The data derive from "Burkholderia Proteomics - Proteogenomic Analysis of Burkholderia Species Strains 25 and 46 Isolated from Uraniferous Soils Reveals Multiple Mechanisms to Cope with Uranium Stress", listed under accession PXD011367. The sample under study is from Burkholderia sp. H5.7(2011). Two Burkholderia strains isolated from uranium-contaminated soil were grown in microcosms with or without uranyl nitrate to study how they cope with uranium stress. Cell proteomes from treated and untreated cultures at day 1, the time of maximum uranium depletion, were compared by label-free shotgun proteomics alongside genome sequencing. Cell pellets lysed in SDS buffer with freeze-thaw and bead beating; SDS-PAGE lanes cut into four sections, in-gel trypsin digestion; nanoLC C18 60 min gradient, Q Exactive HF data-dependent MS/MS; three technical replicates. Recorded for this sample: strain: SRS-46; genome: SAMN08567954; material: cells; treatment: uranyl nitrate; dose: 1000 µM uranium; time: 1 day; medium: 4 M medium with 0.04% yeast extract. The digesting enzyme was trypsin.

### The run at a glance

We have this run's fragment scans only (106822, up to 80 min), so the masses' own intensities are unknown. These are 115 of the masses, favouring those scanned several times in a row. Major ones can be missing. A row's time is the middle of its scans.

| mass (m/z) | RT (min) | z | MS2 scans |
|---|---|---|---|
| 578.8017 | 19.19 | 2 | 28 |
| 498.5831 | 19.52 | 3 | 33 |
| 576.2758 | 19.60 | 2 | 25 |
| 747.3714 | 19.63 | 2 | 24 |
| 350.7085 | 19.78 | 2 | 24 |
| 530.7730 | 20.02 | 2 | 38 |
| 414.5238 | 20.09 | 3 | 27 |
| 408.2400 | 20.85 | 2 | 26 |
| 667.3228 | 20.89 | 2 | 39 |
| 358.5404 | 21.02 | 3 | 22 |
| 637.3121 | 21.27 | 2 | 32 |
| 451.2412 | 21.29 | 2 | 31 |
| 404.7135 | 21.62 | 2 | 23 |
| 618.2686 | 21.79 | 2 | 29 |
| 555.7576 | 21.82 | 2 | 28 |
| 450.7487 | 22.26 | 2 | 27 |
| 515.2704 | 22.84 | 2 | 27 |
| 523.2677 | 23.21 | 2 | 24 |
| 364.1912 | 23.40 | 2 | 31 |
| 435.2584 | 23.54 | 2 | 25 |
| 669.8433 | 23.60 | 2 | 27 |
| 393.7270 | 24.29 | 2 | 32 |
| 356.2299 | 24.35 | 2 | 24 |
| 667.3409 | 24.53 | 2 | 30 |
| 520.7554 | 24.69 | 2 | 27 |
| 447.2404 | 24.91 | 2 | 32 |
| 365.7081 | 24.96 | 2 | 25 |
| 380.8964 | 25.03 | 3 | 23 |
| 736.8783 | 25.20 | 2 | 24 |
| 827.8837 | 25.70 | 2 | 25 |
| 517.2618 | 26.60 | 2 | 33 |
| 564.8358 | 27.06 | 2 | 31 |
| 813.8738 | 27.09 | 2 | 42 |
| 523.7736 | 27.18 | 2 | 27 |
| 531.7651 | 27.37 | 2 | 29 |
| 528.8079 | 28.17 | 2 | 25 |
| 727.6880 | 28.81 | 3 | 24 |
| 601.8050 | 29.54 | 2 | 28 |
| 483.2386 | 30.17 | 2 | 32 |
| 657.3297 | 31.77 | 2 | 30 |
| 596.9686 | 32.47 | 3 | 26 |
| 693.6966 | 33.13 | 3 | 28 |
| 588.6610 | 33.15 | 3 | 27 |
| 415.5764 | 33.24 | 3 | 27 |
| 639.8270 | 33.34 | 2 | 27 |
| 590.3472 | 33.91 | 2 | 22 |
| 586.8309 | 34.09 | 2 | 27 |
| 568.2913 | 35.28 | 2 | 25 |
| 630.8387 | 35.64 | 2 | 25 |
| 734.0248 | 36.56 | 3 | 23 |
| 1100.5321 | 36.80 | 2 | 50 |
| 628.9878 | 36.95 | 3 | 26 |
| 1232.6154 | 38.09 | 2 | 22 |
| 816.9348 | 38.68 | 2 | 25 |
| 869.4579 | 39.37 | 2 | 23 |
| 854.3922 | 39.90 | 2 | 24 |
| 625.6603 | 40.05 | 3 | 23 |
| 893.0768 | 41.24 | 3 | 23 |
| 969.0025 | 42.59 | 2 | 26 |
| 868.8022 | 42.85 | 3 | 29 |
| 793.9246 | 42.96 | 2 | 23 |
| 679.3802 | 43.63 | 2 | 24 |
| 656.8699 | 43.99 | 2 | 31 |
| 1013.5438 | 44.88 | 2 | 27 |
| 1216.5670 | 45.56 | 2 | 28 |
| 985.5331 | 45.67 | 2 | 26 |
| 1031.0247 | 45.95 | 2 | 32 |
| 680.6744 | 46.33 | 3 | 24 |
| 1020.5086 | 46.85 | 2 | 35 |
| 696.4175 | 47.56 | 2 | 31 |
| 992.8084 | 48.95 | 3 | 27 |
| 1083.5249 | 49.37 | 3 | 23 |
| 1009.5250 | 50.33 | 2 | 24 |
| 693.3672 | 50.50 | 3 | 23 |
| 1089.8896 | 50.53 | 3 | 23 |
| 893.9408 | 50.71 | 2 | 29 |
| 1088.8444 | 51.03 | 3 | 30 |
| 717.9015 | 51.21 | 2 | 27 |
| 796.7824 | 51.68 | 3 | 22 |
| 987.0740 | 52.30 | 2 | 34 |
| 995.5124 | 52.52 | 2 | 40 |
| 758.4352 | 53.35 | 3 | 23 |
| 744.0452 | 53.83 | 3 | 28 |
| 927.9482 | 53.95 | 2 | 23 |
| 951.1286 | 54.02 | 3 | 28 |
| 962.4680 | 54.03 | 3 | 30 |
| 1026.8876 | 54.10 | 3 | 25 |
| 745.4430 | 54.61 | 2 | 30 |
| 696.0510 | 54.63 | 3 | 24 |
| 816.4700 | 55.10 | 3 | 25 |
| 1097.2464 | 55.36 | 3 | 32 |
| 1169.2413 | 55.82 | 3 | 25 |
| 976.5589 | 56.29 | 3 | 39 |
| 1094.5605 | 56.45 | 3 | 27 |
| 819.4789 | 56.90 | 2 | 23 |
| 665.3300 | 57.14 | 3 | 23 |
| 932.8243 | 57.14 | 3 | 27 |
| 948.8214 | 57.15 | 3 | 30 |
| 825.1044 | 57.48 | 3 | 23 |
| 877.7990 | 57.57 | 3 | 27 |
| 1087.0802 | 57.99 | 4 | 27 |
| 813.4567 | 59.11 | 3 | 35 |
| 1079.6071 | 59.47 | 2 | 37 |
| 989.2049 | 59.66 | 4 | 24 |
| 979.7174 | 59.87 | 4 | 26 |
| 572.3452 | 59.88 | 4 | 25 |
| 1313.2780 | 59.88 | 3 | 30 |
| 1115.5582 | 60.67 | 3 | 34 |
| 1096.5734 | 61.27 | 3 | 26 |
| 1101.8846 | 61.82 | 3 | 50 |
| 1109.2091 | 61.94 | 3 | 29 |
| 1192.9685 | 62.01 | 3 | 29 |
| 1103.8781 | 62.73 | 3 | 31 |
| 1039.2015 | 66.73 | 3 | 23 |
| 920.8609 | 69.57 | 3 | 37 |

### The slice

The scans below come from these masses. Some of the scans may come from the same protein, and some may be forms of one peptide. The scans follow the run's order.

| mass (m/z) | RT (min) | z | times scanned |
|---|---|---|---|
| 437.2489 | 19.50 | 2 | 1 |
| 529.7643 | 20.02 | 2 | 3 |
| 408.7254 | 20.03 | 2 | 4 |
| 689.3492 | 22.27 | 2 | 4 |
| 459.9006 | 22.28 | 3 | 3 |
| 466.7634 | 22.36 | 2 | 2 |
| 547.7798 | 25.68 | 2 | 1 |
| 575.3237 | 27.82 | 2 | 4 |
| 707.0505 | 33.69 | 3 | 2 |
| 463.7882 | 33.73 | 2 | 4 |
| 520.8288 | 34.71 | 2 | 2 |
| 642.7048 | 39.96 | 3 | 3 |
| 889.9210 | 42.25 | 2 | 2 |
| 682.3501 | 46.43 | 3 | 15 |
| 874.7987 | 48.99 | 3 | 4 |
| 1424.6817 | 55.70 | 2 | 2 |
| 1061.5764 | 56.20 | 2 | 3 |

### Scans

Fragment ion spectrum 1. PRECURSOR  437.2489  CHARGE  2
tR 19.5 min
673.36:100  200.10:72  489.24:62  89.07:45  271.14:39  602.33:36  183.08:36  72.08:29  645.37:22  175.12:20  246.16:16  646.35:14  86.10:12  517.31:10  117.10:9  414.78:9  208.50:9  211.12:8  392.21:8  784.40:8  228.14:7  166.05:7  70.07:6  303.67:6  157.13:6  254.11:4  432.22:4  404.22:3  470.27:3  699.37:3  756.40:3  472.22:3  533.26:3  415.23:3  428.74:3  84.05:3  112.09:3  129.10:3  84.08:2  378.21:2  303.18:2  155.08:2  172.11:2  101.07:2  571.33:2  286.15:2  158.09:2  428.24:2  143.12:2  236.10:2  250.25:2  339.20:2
Call: RAIETAGR (fairly high, 85%); or other (very low, 15%)
From: 60 kDa chaperonin (groEL, A0AB73G615, Burkholderia ubonensis)
Marked peaks:
immonium E-H2O	84.05
immonium L/I	86.10
immonium R-NH3	112.09
y1-NH3	158.09
y1	175.12
b2-NH3	211.12
y3-NH3	286.15
y3	303.18
y4	404.22
precursor-H2O++	428.24
precursor-NH3++	428.74
b4	470.27
y5	533.26
b5	571.33
y6	646.35
b7	699.37

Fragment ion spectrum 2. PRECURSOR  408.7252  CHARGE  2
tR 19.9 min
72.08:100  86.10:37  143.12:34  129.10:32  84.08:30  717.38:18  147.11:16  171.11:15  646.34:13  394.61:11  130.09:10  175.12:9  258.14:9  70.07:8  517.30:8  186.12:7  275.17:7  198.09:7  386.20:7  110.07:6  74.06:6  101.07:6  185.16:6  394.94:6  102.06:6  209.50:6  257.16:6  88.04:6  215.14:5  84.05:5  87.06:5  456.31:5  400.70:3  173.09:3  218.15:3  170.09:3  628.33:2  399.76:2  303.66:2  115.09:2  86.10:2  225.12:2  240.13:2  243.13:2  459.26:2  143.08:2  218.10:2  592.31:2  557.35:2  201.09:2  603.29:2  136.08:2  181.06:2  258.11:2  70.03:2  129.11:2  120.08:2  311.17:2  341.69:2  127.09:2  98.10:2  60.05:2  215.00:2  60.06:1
Call: not identified

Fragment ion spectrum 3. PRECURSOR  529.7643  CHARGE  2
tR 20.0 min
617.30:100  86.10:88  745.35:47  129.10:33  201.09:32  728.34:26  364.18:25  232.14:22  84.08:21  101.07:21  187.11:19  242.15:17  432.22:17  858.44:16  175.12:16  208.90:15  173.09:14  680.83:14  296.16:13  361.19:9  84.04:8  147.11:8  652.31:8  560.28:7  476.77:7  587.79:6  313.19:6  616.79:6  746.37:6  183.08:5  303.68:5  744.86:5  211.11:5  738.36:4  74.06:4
Call: EALQGQAEGR (high, 99%)
From: Transcriptional regulator MraZ (mraZ, A0A081V0C2, Burkholderia cepacia)
Marked peaks:
immonium E-H2O	84.04
immonium L/I	86.10
immonium Q	101.07
a2	173.09
y1	175.12
b2-H2O	183.08
b2	201.09
y2	232.14
int(LQ)	242.15
b3-H2O	296.16
int(ALQ)	313.19
y3	361.19
y7-H2O++	364.18
y4	432.22
y5	560.28
y6	617.30
y7-NH3	728.34
y7	745.35
y8	858.44

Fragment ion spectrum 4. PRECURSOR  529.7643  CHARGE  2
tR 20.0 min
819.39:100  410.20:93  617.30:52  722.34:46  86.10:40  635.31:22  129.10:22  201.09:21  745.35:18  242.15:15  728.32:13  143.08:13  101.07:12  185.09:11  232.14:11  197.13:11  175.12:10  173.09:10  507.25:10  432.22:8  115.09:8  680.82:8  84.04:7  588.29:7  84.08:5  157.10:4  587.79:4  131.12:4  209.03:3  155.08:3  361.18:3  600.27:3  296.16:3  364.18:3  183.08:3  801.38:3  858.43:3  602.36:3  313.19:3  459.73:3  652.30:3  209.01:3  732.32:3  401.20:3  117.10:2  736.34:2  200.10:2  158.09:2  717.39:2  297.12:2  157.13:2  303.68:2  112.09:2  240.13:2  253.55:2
Same precursor as scan 3 and at about the same time. Recurring here: scan 3's b2, y1, y2, y3, y4, y6, y7 and y8.
Call: EALQGQAEGR (high, 99%)
From: Transcriptional regulator MraZ (mraZ, A0A081V0C2, Burkholderia cepacia)
Marked peaks:
immonium E-H2O	84.04
immonium L/I	86.10
immonium Q	101.07
immonium R-NH3	112.09
y1-NH3	158.09
a2	173.09
y1	175.12
b2-H2O	183.08
b2	201.09
y2	232.14
b3-H2O	296.16
int(ALQ)	313.19
y3	361.18
y7-H2O++	364.18
y4	432.22
y6-NH3	600.27
y6	617.30
y7-NH3	728.32
y7	745.35
y8	858.43

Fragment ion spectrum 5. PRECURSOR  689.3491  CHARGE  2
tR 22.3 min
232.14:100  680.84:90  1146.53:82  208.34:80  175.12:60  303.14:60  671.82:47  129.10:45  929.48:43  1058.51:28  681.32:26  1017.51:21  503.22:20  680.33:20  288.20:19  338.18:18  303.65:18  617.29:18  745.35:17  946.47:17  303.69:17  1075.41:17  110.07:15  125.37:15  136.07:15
Relative to scan 3, this peptide measures about 319.17 Da heavier. Recurring here: scan 3's y1, y2, y6 and y7.
Call: YREALQGQAEGR (high, 99%)
From: Transcriptional regulator MraZ (mraZ, A0A081V0C2, Burkholderia cepacia)
Marked peaks:
immonium Y	136.07
y1	175.12
y2	232.14
b2-NH3	303.14
b4-NH3	503.22
y6	617.29
precursor-H2O++	680.33
precursor-NH3++	680.84
y7	745.35
y9	929.48
b8	946.47
b9	1017.51
y10	1058.51
b10	1146.53

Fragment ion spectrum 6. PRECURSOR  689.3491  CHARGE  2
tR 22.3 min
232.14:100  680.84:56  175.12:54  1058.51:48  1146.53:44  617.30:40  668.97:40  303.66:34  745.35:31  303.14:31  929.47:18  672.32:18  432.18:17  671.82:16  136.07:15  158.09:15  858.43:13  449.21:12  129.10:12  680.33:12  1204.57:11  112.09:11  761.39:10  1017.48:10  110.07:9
The same precursor as scan 5 and at about the same time. The peaks in common include scan 5's b10, y1, y2, y6, y7, y9 and y10.
Call: YREALQGQAEGR (high, 99%)
From: Transcriptional regulator MraZ (mraZ, A0A081V0C2, Burkholderia cepacia)
Marked peaks:
immonium R-NH3	112.09
immonium Y	136.07
y1-NH3	158.09
y1	175.12
y2	232.14
b2-NH3	303.14
b3-NH3	432.18
b3	449.21
y6	617.30
precursor-H2O++	680.33
precursor-NH3++	680.84
y7	745.35
b6	761.39
y8	858.43
y9	929.47
y10	1058.51
b10	1146.53

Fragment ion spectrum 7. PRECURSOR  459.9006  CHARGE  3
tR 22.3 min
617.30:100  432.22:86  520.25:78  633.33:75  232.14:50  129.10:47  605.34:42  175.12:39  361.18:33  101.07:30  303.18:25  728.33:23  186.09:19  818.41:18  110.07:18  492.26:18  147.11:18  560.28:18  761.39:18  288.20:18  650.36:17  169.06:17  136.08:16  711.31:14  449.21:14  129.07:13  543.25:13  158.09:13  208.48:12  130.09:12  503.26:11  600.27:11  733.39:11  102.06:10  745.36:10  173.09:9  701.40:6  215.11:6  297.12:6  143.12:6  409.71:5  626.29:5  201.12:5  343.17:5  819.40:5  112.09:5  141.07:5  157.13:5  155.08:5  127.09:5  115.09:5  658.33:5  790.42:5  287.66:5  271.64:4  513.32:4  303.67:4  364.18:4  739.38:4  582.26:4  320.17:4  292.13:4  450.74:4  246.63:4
The same neutral mass as scan 5, at another charge and at about the same time. Recurring here: that scan's y1, y2, y6 and y7.
Call: YREALQGQAEGR (high, 99%)
From: Transcriptional regulator MraZ (mraZ, A0A081V0C2, Burkholderia cepacia)
Marked peaks:
immonium Q	101.07
immonium E	102.06
immonium R-NH3	112.09
immonium Y	136.08
y1-NH3	158.09
y1	175.12
int(QG)	186.09
y2-NH3	215.11
y2	232.14
y5-H2O++	271.64
b2	320.17
y3-H2O	343.17
y3	361.18
y7-H2O++	364.18
b7++	409.71
y4	432.22
b3	449.21
a4	492.26
b4	520.25
y5-NH3	543.25
y5	560.28
y6-NH3	600.27
a5	605.34
y6	617.30
b5	633.33
y7-NH3	728.33
a6	733.39
y7	745.36
b6	761.39
a7	790.42
b7	818.41

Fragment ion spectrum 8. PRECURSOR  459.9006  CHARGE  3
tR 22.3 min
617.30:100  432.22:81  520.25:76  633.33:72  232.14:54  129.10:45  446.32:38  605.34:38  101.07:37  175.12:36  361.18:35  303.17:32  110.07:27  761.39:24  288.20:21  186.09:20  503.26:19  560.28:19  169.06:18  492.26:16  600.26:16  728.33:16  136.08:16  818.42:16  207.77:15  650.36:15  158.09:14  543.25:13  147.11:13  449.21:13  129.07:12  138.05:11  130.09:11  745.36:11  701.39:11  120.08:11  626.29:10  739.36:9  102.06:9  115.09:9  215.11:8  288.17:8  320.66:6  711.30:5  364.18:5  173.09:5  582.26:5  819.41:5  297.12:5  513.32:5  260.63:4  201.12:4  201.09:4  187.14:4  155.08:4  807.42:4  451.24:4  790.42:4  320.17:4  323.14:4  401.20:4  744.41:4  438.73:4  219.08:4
The same precursor as scan 7 and at about the same time. Recurring here: that scan's b7, y1, y2, y3, y4, y5, y6 and y7.
Call: YREALQGQAEGR (high, 99%)
From: Transcriptional regulator MraZ (mraZ, A0A081V0C2, Burkholderia cepacia)
Marked peaks:
immonium Q	101.07
immonium E	102.06
immonium Y	136.08
y1-NH3	158.09
int(EA-CO)	173.09
y1	175.12
int(QG)	186.09
int(EA)	201.09
y2-NH3	215.11
y2	232.14
b4++	260.63
b2	320.17
y3	361.18
y7-H2O++	364.18
b7-NH3++	401.20
y4	432.22
b3	449.21
a4	492.26
b4	520.25
y5-NH3	543.25
y5	560.28
a5	605.34
y6	617.30
b5	633.33
y7-NH3	728.33
y7	745.36
b6	761.39
a7	790.42
b7	818.42

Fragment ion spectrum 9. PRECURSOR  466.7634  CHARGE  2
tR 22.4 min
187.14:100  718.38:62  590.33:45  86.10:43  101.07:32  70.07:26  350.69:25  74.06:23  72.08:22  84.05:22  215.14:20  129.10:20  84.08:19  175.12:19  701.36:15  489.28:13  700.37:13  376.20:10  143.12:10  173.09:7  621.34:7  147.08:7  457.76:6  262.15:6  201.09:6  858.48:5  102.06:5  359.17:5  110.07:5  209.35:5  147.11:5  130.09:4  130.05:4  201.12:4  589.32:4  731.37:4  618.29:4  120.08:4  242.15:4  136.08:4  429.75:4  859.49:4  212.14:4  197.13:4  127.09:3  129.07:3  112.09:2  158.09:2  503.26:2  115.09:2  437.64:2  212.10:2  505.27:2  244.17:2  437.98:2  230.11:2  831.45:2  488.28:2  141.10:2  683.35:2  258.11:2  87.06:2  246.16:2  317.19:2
Call: TLQTLNSR (high, 99%)
From: a variant or close relative of ABC transporter (WT26_32545, A0A1B4Q2T0, Burkholderia cepacia)
Marked peaks:
a1	74.06
immonium Q-NH3	84.05
immonium L/I	86.10
immonium N	87.06
immonium Q	101.07
immonium R-NH3	112.09
y1-NH3	158.09
y1	175.12
a2	187.14
b2-H2O	197.13
int(QT-H2O)	212.10
b2	215.14
int(QT)	230.11
int(LQ)	242.15
y2	262.15
y6-H2O++	350.69
y3-NH3	359.17
y3	376.20
precursor-H2O++	457.76
y4	489.28
y5	590.33
y6-H2O	700.37
y6-NH3	701.36
y6	718.38

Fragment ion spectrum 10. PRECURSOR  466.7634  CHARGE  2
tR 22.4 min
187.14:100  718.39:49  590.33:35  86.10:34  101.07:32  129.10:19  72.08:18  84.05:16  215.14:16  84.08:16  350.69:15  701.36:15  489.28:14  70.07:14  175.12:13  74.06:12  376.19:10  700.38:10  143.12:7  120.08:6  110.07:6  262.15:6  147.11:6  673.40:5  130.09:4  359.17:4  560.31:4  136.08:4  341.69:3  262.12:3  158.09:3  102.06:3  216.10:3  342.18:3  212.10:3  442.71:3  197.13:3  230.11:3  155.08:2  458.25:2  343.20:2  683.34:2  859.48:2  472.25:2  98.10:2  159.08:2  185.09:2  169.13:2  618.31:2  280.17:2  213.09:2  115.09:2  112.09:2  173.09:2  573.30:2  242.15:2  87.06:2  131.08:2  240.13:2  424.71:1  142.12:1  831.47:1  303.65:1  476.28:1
Same precursor as scan 9 and at about the same time. Recurring here: that scan's b2, y1, y2, y3, y4, y5 and y6.
Call: TLQTLNSR (high, 99%)
From: a variant or close relative of ABC transporter (WT26_32545, A0A1B4Q2T0, Burkholderia cepacia)
Marked peaks:
a1	74.06
immonium Q-NH3	84.05
immonium L/I	86.10
immonium N	87.06
immonium Q	101.07
immonium R-NH3	112.09
y1-NH3	158.09
y1	175.12
a2	187.14
b2-H2O	197.13
int(QT-H2O)	212.10
b2	215.14
int(QT)	230.11
int(LQ)	242.15
y2	262.15
b3	343.20
y6-H2O++	350.69
y3-NH3	359.17
y3	376.19
precursor-NH3++	458.25
y4-NH3	472.25
y4	489.28
y5-NH3	573.30
y5	590.33
y6-H2O	700.38
y6-NH3	701.36
y6	718.39
y7	831.47

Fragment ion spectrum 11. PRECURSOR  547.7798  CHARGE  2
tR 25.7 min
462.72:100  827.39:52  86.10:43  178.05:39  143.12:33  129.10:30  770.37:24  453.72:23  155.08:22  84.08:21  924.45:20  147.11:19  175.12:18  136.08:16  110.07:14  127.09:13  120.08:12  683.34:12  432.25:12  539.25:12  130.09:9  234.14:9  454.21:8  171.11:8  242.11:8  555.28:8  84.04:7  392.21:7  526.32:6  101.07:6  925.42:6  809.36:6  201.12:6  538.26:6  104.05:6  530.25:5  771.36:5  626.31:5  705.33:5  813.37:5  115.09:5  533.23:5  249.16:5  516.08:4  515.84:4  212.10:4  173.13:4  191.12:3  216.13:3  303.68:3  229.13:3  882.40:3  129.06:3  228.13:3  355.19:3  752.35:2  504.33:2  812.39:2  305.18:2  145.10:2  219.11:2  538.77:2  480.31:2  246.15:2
Call: GLPGSGAYSASK (high, 99%)
From: Short chain dehydrogenase family protein (DM43_5738, A0AA88Z429, Burkholderia cepacia)
Marked peaks:
immonium K-NH3	84.08
immonium L/I	86.10
int(GA-CO)	101.07
int(PG-CO)	127.09
int(GA)	129.06
y1-H2O	129.10
y1-NH3	130.09
immonium Y	136.08
a2	143.12
y1	147.11
int(PG)	155.08
b2	171.11
y2-H2O	216.13
y2	234.14
int(PGS)	242.11
y3	305.18
y10-H2O++	453.72
y10-NH3++	454.21
y10++	462.72
y5-NH3	538.26
precursor-H2O++	538.77
y5	555.28
y7	683.34
y8	770.37
y9	827.39
y10	924.45

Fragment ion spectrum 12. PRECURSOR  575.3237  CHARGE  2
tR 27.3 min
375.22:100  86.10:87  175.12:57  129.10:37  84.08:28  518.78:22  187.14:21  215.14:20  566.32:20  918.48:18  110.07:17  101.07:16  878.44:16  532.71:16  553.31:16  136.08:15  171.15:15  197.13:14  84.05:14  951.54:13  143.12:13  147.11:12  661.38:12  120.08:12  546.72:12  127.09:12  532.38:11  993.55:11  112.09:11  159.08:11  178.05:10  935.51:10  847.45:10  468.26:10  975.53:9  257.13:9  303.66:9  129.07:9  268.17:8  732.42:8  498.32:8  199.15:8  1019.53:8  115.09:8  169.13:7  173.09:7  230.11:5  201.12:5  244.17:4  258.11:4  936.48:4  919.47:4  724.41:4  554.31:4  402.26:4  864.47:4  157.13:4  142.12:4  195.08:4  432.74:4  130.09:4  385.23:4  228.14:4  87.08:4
Call: none found

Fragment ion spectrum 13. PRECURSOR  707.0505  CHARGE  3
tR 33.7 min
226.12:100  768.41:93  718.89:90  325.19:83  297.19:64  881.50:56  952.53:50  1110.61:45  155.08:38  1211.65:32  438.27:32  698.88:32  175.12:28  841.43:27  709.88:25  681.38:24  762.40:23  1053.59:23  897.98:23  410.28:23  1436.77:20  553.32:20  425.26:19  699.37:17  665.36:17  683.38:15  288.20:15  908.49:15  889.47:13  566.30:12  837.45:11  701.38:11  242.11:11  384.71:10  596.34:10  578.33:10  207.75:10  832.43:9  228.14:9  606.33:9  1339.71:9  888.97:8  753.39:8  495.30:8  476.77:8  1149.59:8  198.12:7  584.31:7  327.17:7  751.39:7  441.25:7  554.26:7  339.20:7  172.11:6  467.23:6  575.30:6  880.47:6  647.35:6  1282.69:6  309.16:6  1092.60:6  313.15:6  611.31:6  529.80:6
Call: PGAVLGTSPGATGTALSQQHLR (high, 99%)
From: NAD(P)H-dependent oxidoreductase (DF015_29900, A0AB74CYI3, Burkholderia ubonensis)
Marked peaks:
b2	155.08
y1	175.12
a3	198.12
b3	226.12
int(GAV)	228.14
int(SPG)	242.11
y2	288.20
a4	297.19
int(SPGA)	313.15
b4	325.19
int(PGAT)	327.17
y6++	384.71
a5	410.28
y3	425.26
b5	438.27
y7++	441.25
y8++	476.77
b6	495.30
y4	553.32
b7-H2O	578.33
b7	596.34
y11++	606.33
b8-H2O	665.36
y5	681.38
b8	683.38
precursor-NH3+++	701.38
y14-H2O++	709.88
y14++	718.89
y6-NH3	751.39
y15-H2O++	753.39
y15++	762.40
y6	768.41
y17-H2O++	832.43
b10	837.45
y17++	841.43
y7	881.50
y18-H2O++	888.97
y18-NH3++	889.47
y18++	897.98
b11	908.49
y8	952.53
y9	1053.59
y10-H2O	1092.60
y10	1110.61
b14-H2O	1149.59
y11	1211.65
y12	1282.69
y13	1339.71
y14	1436.77

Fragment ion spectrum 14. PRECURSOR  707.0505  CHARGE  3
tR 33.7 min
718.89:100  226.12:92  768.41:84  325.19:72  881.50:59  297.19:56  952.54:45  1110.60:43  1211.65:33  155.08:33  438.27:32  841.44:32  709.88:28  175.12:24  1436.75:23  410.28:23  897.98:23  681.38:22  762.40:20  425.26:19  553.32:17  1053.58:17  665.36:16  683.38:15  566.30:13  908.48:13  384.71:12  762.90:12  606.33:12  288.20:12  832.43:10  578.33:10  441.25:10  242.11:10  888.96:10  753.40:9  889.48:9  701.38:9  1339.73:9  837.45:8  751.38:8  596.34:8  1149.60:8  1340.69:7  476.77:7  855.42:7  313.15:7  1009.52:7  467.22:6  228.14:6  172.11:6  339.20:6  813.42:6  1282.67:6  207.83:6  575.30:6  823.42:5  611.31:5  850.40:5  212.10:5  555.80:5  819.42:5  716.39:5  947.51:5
Same precursor as scan 13 and at about the same time. Recurring here: scan 13's y10, y11, y11++, y14, y14++, y15++, y17++ and y18++.
Call: PGAVLGTSPGATGTALSQQHLR (high, 99%)
From: NAD(P)H-dependent oxidoreductase (DF015_29900, A0AB74CYI3, Burkholderia ubonensis)
Marked peaks:
b2	155.08
y1	175.12
b3	226.12
int(GAV)	228.14
int(SPG)	242.11
y2	288.20
a4	297.19
int(SPGA)	313.15
b4	325.19
y6++	384.71
a5	410.28
y3	425.26
b5	438.27
y7++	441.25
y8++	476.77
y4	553.32
y10++	555.80
b7-H2O	578.33
b7	596.34
y11++	606.33
b8-H2O	665.36
y5	681.38
b8	683.38
precursor-NH3+++	701.38
y14-H2O++	709.88
y14++	718.89
y6-NH3	751.38
y15-H2O++	753.40
y15++	762.40
y6	768.41
y17-H2O++	832.43
b10	837.45
y17++	841.44
y7	881.50
y18++	897.98
b11	908.48
y19++	947.51
y8	952.54
b12	1009.52
y9	1053.58
y10	1110.60
b14-H2O	1149.60
y11	1211.65
y14	1436.75

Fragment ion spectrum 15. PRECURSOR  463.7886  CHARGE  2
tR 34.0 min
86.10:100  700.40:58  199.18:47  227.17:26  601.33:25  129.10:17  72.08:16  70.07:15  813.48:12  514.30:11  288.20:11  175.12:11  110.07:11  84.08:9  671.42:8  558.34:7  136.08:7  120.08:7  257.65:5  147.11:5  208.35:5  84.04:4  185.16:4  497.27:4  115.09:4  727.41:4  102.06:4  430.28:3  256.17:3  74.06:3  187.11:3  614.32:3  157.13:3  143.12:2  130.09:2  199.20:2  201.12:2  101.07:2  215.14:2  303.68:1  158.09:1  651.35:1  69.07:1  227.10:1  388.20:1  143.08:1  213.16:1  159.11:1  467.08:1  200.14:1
Call: ILVSPELR (high, 99%)
From: Transcriptional regulator MraZ (mraZ, A0A081V0C2, Burkholderia cepacia)
Marked peaks:
immonium P	70.07
immonium V	72.08
immonium E-H2O	84.04
immonium L/I	86.10
immonium E	102.06
y1-NH3	158.09
int(VS-CO)	159.11
y1	175.12
int(LV-CO)	185.16
int(VS)	187.11
a2	199.18
int(LV)	213.16
int(PE)	227.10
b2	227.17
y4++	257.65
y2	288.20
y4-NH3	497.27
y4	514.30
y5	601.33
y6	700.40
y7	813.48

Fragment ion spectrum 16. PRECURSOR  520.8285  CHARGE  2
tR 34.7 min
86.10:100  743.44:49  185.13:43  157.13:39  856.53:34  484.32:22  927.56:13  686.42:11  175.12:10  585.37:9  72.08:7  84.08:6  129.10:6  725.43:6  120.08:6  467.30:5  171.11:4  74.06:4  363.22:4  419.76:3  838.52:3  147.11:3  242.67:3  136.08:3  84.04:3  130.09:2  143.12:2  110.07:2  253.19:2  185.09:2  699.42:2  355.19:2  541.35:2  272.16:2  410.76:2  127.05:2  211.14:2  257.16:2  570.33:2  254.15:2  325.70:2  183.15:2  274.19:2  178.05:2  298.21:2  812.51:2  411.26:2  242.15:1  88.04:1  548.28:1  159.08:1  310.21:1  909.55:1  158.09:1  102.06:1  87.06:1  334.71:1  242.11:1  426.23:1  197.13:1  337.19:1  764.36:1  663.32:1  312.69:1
Call: IALGTTPIVR (high, 99%)
From: ABC transporter (WT26_32545, A0A1B4Q2T0, Burkholderia cepacia)
Marked peaks:
immonium V	72.08
immonium T	74.06
immonium L/I	86.10
int(LG-CO)	143.12
a2	157.13
y1-NH3	158.09
int(GT)	159.08
int(LG)	171.11
y1	175.12
int(PI-CO)	183.15
b2	185.13
int(PI)	211.14
int(ALG)	242.15
int(LGT-H2O)	254.15
y2-NH3	257.16
int(LGT)	272.16
y2	274.19
b3	298.21
int(PIV)	310.21
y6-H2O++	334.71
y7-H2O++	363.22
int(TPIV)	411.26
y8-H2O++	419.76
y4-NH3	467.30
y4	484.32
y5	585.37
y6	686.42
y7-H2O	725.43
y7	743.44
y8-H2O	838.52
y8	856.53
y9-H2O	909.55
y9	927.56

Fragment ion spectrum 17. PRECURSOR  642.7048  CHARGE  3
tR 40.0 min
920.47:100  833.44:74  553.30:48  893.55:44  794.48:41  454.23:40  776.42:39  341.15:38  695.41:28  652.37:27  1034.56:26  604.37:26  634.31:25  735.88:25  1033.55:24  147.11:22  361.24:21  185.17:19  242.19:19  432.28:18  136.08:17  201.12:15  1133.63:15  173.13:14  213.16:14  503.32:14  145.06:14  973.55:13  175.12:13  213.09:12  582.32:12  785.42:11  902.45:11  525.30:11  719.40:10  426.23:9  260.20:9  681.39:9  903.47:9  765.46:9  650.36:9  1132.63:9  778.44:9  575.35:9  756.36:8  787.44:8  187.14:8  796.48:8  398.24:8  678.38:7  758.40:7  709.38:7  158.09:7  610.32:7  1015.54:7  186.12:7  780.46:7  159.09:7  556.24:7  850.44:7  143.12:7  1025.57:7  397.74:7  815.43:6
Call: LKPDQLVVLSGGDTAATIK (high, 99%)
From: a variant or close relative of ABC transporter (WT26_32545, A0A1B4Q2T0, Burkholderia cepacia)
Marked peaks:
int(SG)	145.06
y1	147.11
int(LS-CO)	173.13
int(LV-CO)	185.17
int(LS)	201.12
int(PD)	213.09
int(LV)	213.16
b2	242.19
y2	260.20
int(PDQ)	341.15
y3	361.24
b7++	397.74
y4	432.28
int(PDQL)	454.23
y5	503.32
int(PDQLV)	553.30
b5	582.32
y6	604.37
int(PDQLVV)	652.37
b6-NH3	678.38
b6	695.41
y7	719.40
y8-H2O	758.40
y8	776.42
y16-H2O++	785.42
b7	794.48
y9-H2O	815.43
y9	833.44
b8	893.55
y10-H2O	902.45
y10	920.47
y11-H2O	1015.54
y11	1033.55
y11 M+1	1034.56
y12	1132.63

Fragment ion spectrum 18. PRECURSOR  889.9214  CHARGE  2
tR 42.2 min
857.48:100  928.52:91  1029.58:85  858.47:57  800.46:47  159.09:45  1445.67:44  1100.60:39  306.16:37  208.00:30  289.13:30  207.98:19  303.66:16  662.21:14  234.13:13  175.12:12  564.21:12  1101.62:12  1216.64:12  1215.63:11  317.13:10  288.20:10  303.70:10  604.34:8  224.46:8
Call: unassigned

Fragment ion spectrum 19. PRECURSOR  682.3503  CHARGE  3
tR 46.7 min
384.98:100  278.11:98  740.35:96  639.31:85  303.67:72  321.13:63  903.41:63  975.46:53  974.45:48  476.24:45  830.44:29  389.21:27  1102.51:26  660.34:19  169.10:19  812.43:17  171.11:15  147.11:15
Call: unassigned

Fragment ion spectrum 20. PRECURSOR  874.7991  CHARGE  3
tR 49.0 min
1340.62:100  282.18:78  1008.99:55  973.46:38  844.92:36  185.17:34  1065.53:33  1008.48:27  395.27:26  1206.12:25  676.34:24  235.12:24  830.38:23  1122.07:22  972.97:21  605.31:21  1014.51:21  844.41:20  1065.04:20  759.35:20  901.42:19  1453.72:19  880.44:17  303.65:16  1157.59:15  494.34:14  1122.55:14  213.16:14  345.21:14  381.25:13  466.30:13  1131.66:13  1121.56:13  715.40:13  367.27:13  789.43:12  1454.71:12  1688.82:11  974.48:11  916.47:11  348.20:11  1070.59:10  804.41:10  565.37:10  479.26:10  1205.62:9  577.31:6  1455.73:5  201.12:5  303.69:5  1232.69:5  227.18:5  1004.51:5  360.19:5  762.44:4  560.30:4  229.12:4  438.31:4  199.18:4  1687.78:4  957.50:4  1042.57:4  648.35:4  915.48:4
Call: VLPALLAGEAPHLPNDLSAGSYFGGR (fairly high, 90%)
From: Formyltransferase (WI38_02540, A0A102L0K5, Burkholderia ubonensis)
Marked peaks:
a2	185.17
b2	213.16
int(LPA)	282.18
int(PHL)	348.20
b4	381.25
int(LPAL)	395.27
int(PALLA)	466.30
b5	494.34
y16++	844.41
y16++ M+1	844.92
y9	901.42
y19++	972.97
y19++ M+1	973.46
y20++	1008.48
y20++ M+1	1008.99
y10	1014.51
y21++	1065.04
y21++ M+1	1065.53
y22++	1121.56
y24++	1205.62
y24++ M+1	1206.12
y13	1340.62
y14	1453.72

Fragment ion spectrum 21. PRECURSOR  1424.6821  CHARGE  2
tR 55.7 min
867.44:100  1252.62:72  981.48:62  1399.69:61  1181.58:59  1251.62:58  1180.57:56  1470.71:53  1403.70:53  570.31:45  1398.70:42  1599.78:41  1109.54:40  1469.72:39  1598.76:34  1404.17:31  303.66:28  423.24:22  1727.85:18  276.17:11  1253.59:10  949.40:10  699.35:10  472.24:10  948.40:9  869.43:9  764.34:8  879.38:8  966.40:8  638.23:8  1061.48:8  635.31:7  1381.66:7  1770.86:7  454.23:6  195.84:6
Call: unknown

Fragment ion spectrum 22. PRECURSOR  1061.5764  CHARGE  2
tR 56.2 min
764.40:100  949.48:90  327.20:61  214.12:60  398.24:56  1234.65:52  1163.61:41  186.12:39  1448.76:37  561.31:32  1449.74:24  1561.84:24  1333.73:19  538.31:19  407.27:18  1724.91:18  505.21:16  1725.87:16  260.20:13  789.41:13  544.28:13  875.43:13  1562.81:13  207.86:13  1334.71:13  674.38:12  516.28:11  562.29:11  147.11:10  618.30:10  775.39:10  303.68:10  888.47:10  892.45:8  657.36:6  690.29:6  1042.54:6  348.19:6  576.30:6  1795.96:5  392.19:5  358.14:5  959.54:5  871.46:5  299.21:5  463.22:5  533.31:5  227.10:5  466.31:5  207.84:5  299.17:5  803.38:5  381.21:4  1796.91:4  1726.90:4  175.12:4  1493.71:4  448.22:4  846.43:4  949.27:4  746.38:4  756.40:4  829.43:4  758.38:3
Call: NVLAYLDVATLGQPEMFIK (fairly high, 90%)
From: NAD(P)H-dependent oxidoreductase (DF015_29900, A0AB74CYI3, Burkholderia ubonensis)
Marked peaks:
y1	147.11
a2	186.12
b2	214.12
int(PE)	227.10
y2	260.20
int(LGQ)	299.17
a3	299.21
b3	327.20
int(LAY)	348.19
int(PEM)	358.14
b4-NH3	381.21
b4	398.24
y3	407.27
int(AYLD)	463.22
int(PEMF)	505.21
a5	533.31
y4	538.31
b5-NH3	544.28
b5	561.31
int(PEMFI)	618.30
b6-NH3	657.36
b6	674.38
y6	764.40
b7	789.41
b8-NH3	871.46
y7-NH3	875.43
y8	949.48
b9	959.54
b10-H2O	1042.54
y10	1163.61
y11	1234.65
y12	1333.73
y13	1448.76
y14	1561.84
y15	1724.91
y16	1795.96

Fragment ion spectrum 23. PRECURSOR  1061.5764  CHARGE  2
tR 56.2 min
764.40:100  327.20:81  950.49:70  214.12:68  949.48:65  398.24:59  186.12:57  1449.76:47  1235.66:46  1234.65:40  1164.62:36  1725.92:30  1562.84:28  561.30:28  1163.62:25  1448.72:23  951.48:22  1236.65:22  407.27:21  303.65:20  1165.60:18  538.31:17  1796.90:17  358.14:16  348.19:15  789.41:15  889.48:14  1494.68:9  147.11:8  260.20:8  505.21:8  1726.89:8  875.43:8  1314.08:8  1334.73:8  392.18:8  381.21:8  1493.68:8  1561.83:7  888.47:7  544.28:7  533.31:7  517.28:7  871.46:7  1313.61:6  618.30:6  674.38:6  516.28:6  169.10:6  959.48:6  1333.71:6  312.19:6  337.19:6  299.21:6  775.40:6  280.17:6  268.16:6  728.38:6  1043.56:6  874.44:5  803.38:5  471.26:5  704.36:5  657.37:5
Same precursor as scan 22 and at about the same time. The peaks in common include that scan's y3, y4, y6, y8, y10, y11, y12 and y14.
Call: NVLAYLDVATLGQPEMFIK (fairly high, 90%)
From: NAD(P)H-dependent oxidoreductase (DF015_29900, A0AB74CYI3, Burkholderia ubonensis)
Marked peaks:
y1	147.11
a2	186.12
b2	214.12
y2	260.20
a3	299.21
b3	327.20
int(LAY)	348.19
int(PEM)	358.14
b4-NH3	381.21
int(YLD)	392.18
b4	398.24
y3	407.27
int(PEMF)	505.21
y4	538.31
b5-NH3	544.28
b5	561.30
b6	674.38
y6	764.40
b7	789.41
b8-NH3	871.46
y7-H2O	874.44
y7-NH3	875.43
b8	888.47
y8	949.48
y8 M+1	950.49
y10	1163.62
y10 M+1	1164.62
y11	1234.65
y11 M+1	1235.66
y12	1333.71
y14	1561.83

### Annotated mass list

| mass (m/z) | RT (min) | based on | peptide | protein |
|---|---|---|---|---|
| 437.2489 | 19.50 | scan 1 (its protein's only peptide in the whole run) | RAIETAGR | groEL (rests on one peptide) |
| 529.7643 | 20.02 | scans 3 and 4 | EALQGQAEGR | mraZ |
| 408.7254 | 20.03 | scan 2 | unknown | - |
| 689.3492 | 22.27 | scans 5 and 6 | YREALQGQAEGR | mraZ |
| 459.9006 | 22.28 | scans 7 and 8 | YREALQGQAEGR | mraZ |
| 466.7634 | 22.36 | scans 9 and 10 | TLQTLNSR | a variant or close relative of ABC transporter (A0A1B4Q2T0) |
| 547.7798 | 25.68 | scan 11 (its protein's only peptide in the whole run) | GLPGSGAYSASK | Short chain dehydrogenase family protein (A0AA88Z429) (rests on one peptide) |
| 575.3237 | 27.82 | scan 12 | unknown | - |
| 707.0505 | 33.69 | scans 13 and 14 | PGAVLGTSPGATGTALSQQHLR | NAD(P)H-dependent oxidoreductase (A0AB74CYI3) |
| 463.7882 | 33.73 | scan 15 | ILVSPELR | mraZ |
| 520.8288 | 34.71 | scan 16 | IALGTTPIVR | ABC transporter (A0A1B4Q2T0) |
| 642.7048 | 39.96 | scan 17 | LKPDQLVVLSGGDTAATIK | a variant or close relative of ABC transporter (A0A1B4Q2T0) |
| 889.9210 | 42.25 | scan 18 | unknown | - |
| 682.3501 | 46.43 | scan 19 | unknown | - |
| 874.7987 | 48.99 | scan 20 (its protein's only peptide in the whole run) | VLPALLAGEAPHLPNDLSAGSYFGGR | Formyltransferase (A0A102L0K5) (rests on one peptide) |
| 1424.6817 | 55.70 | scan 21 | unknown | - |
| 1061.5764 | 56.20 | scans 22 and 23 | NVLAYLDVATLGQPEMFIK | NAD(P)H-dependent oxidoreductase (A0AB74CYI3) |

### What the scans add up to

- Scans 3, 4, 5, 6, 7, 8 and 15: 3 peptides of Transcriptional regulator MraZ (mraZ, A0A081V0C2, Burkholderia cepacia). These scans cover residues 22-33 and 88-95 of its 142 residues.
- Scans 9, 10, 16 and 17: 3 peptides of ABC transporter (WT26_32545, A0A1B4Q2T0, Burkholderia cepacia) or of its close relatives.
- Scans 13, 14, 22 and 23: 2 peptides of NAD(P)H-dependent oxidoreductase (DF015_29900, A0AB74CYI3, Burkholderia ubonensis). These scans cover residues 106-146 of its 184 residues.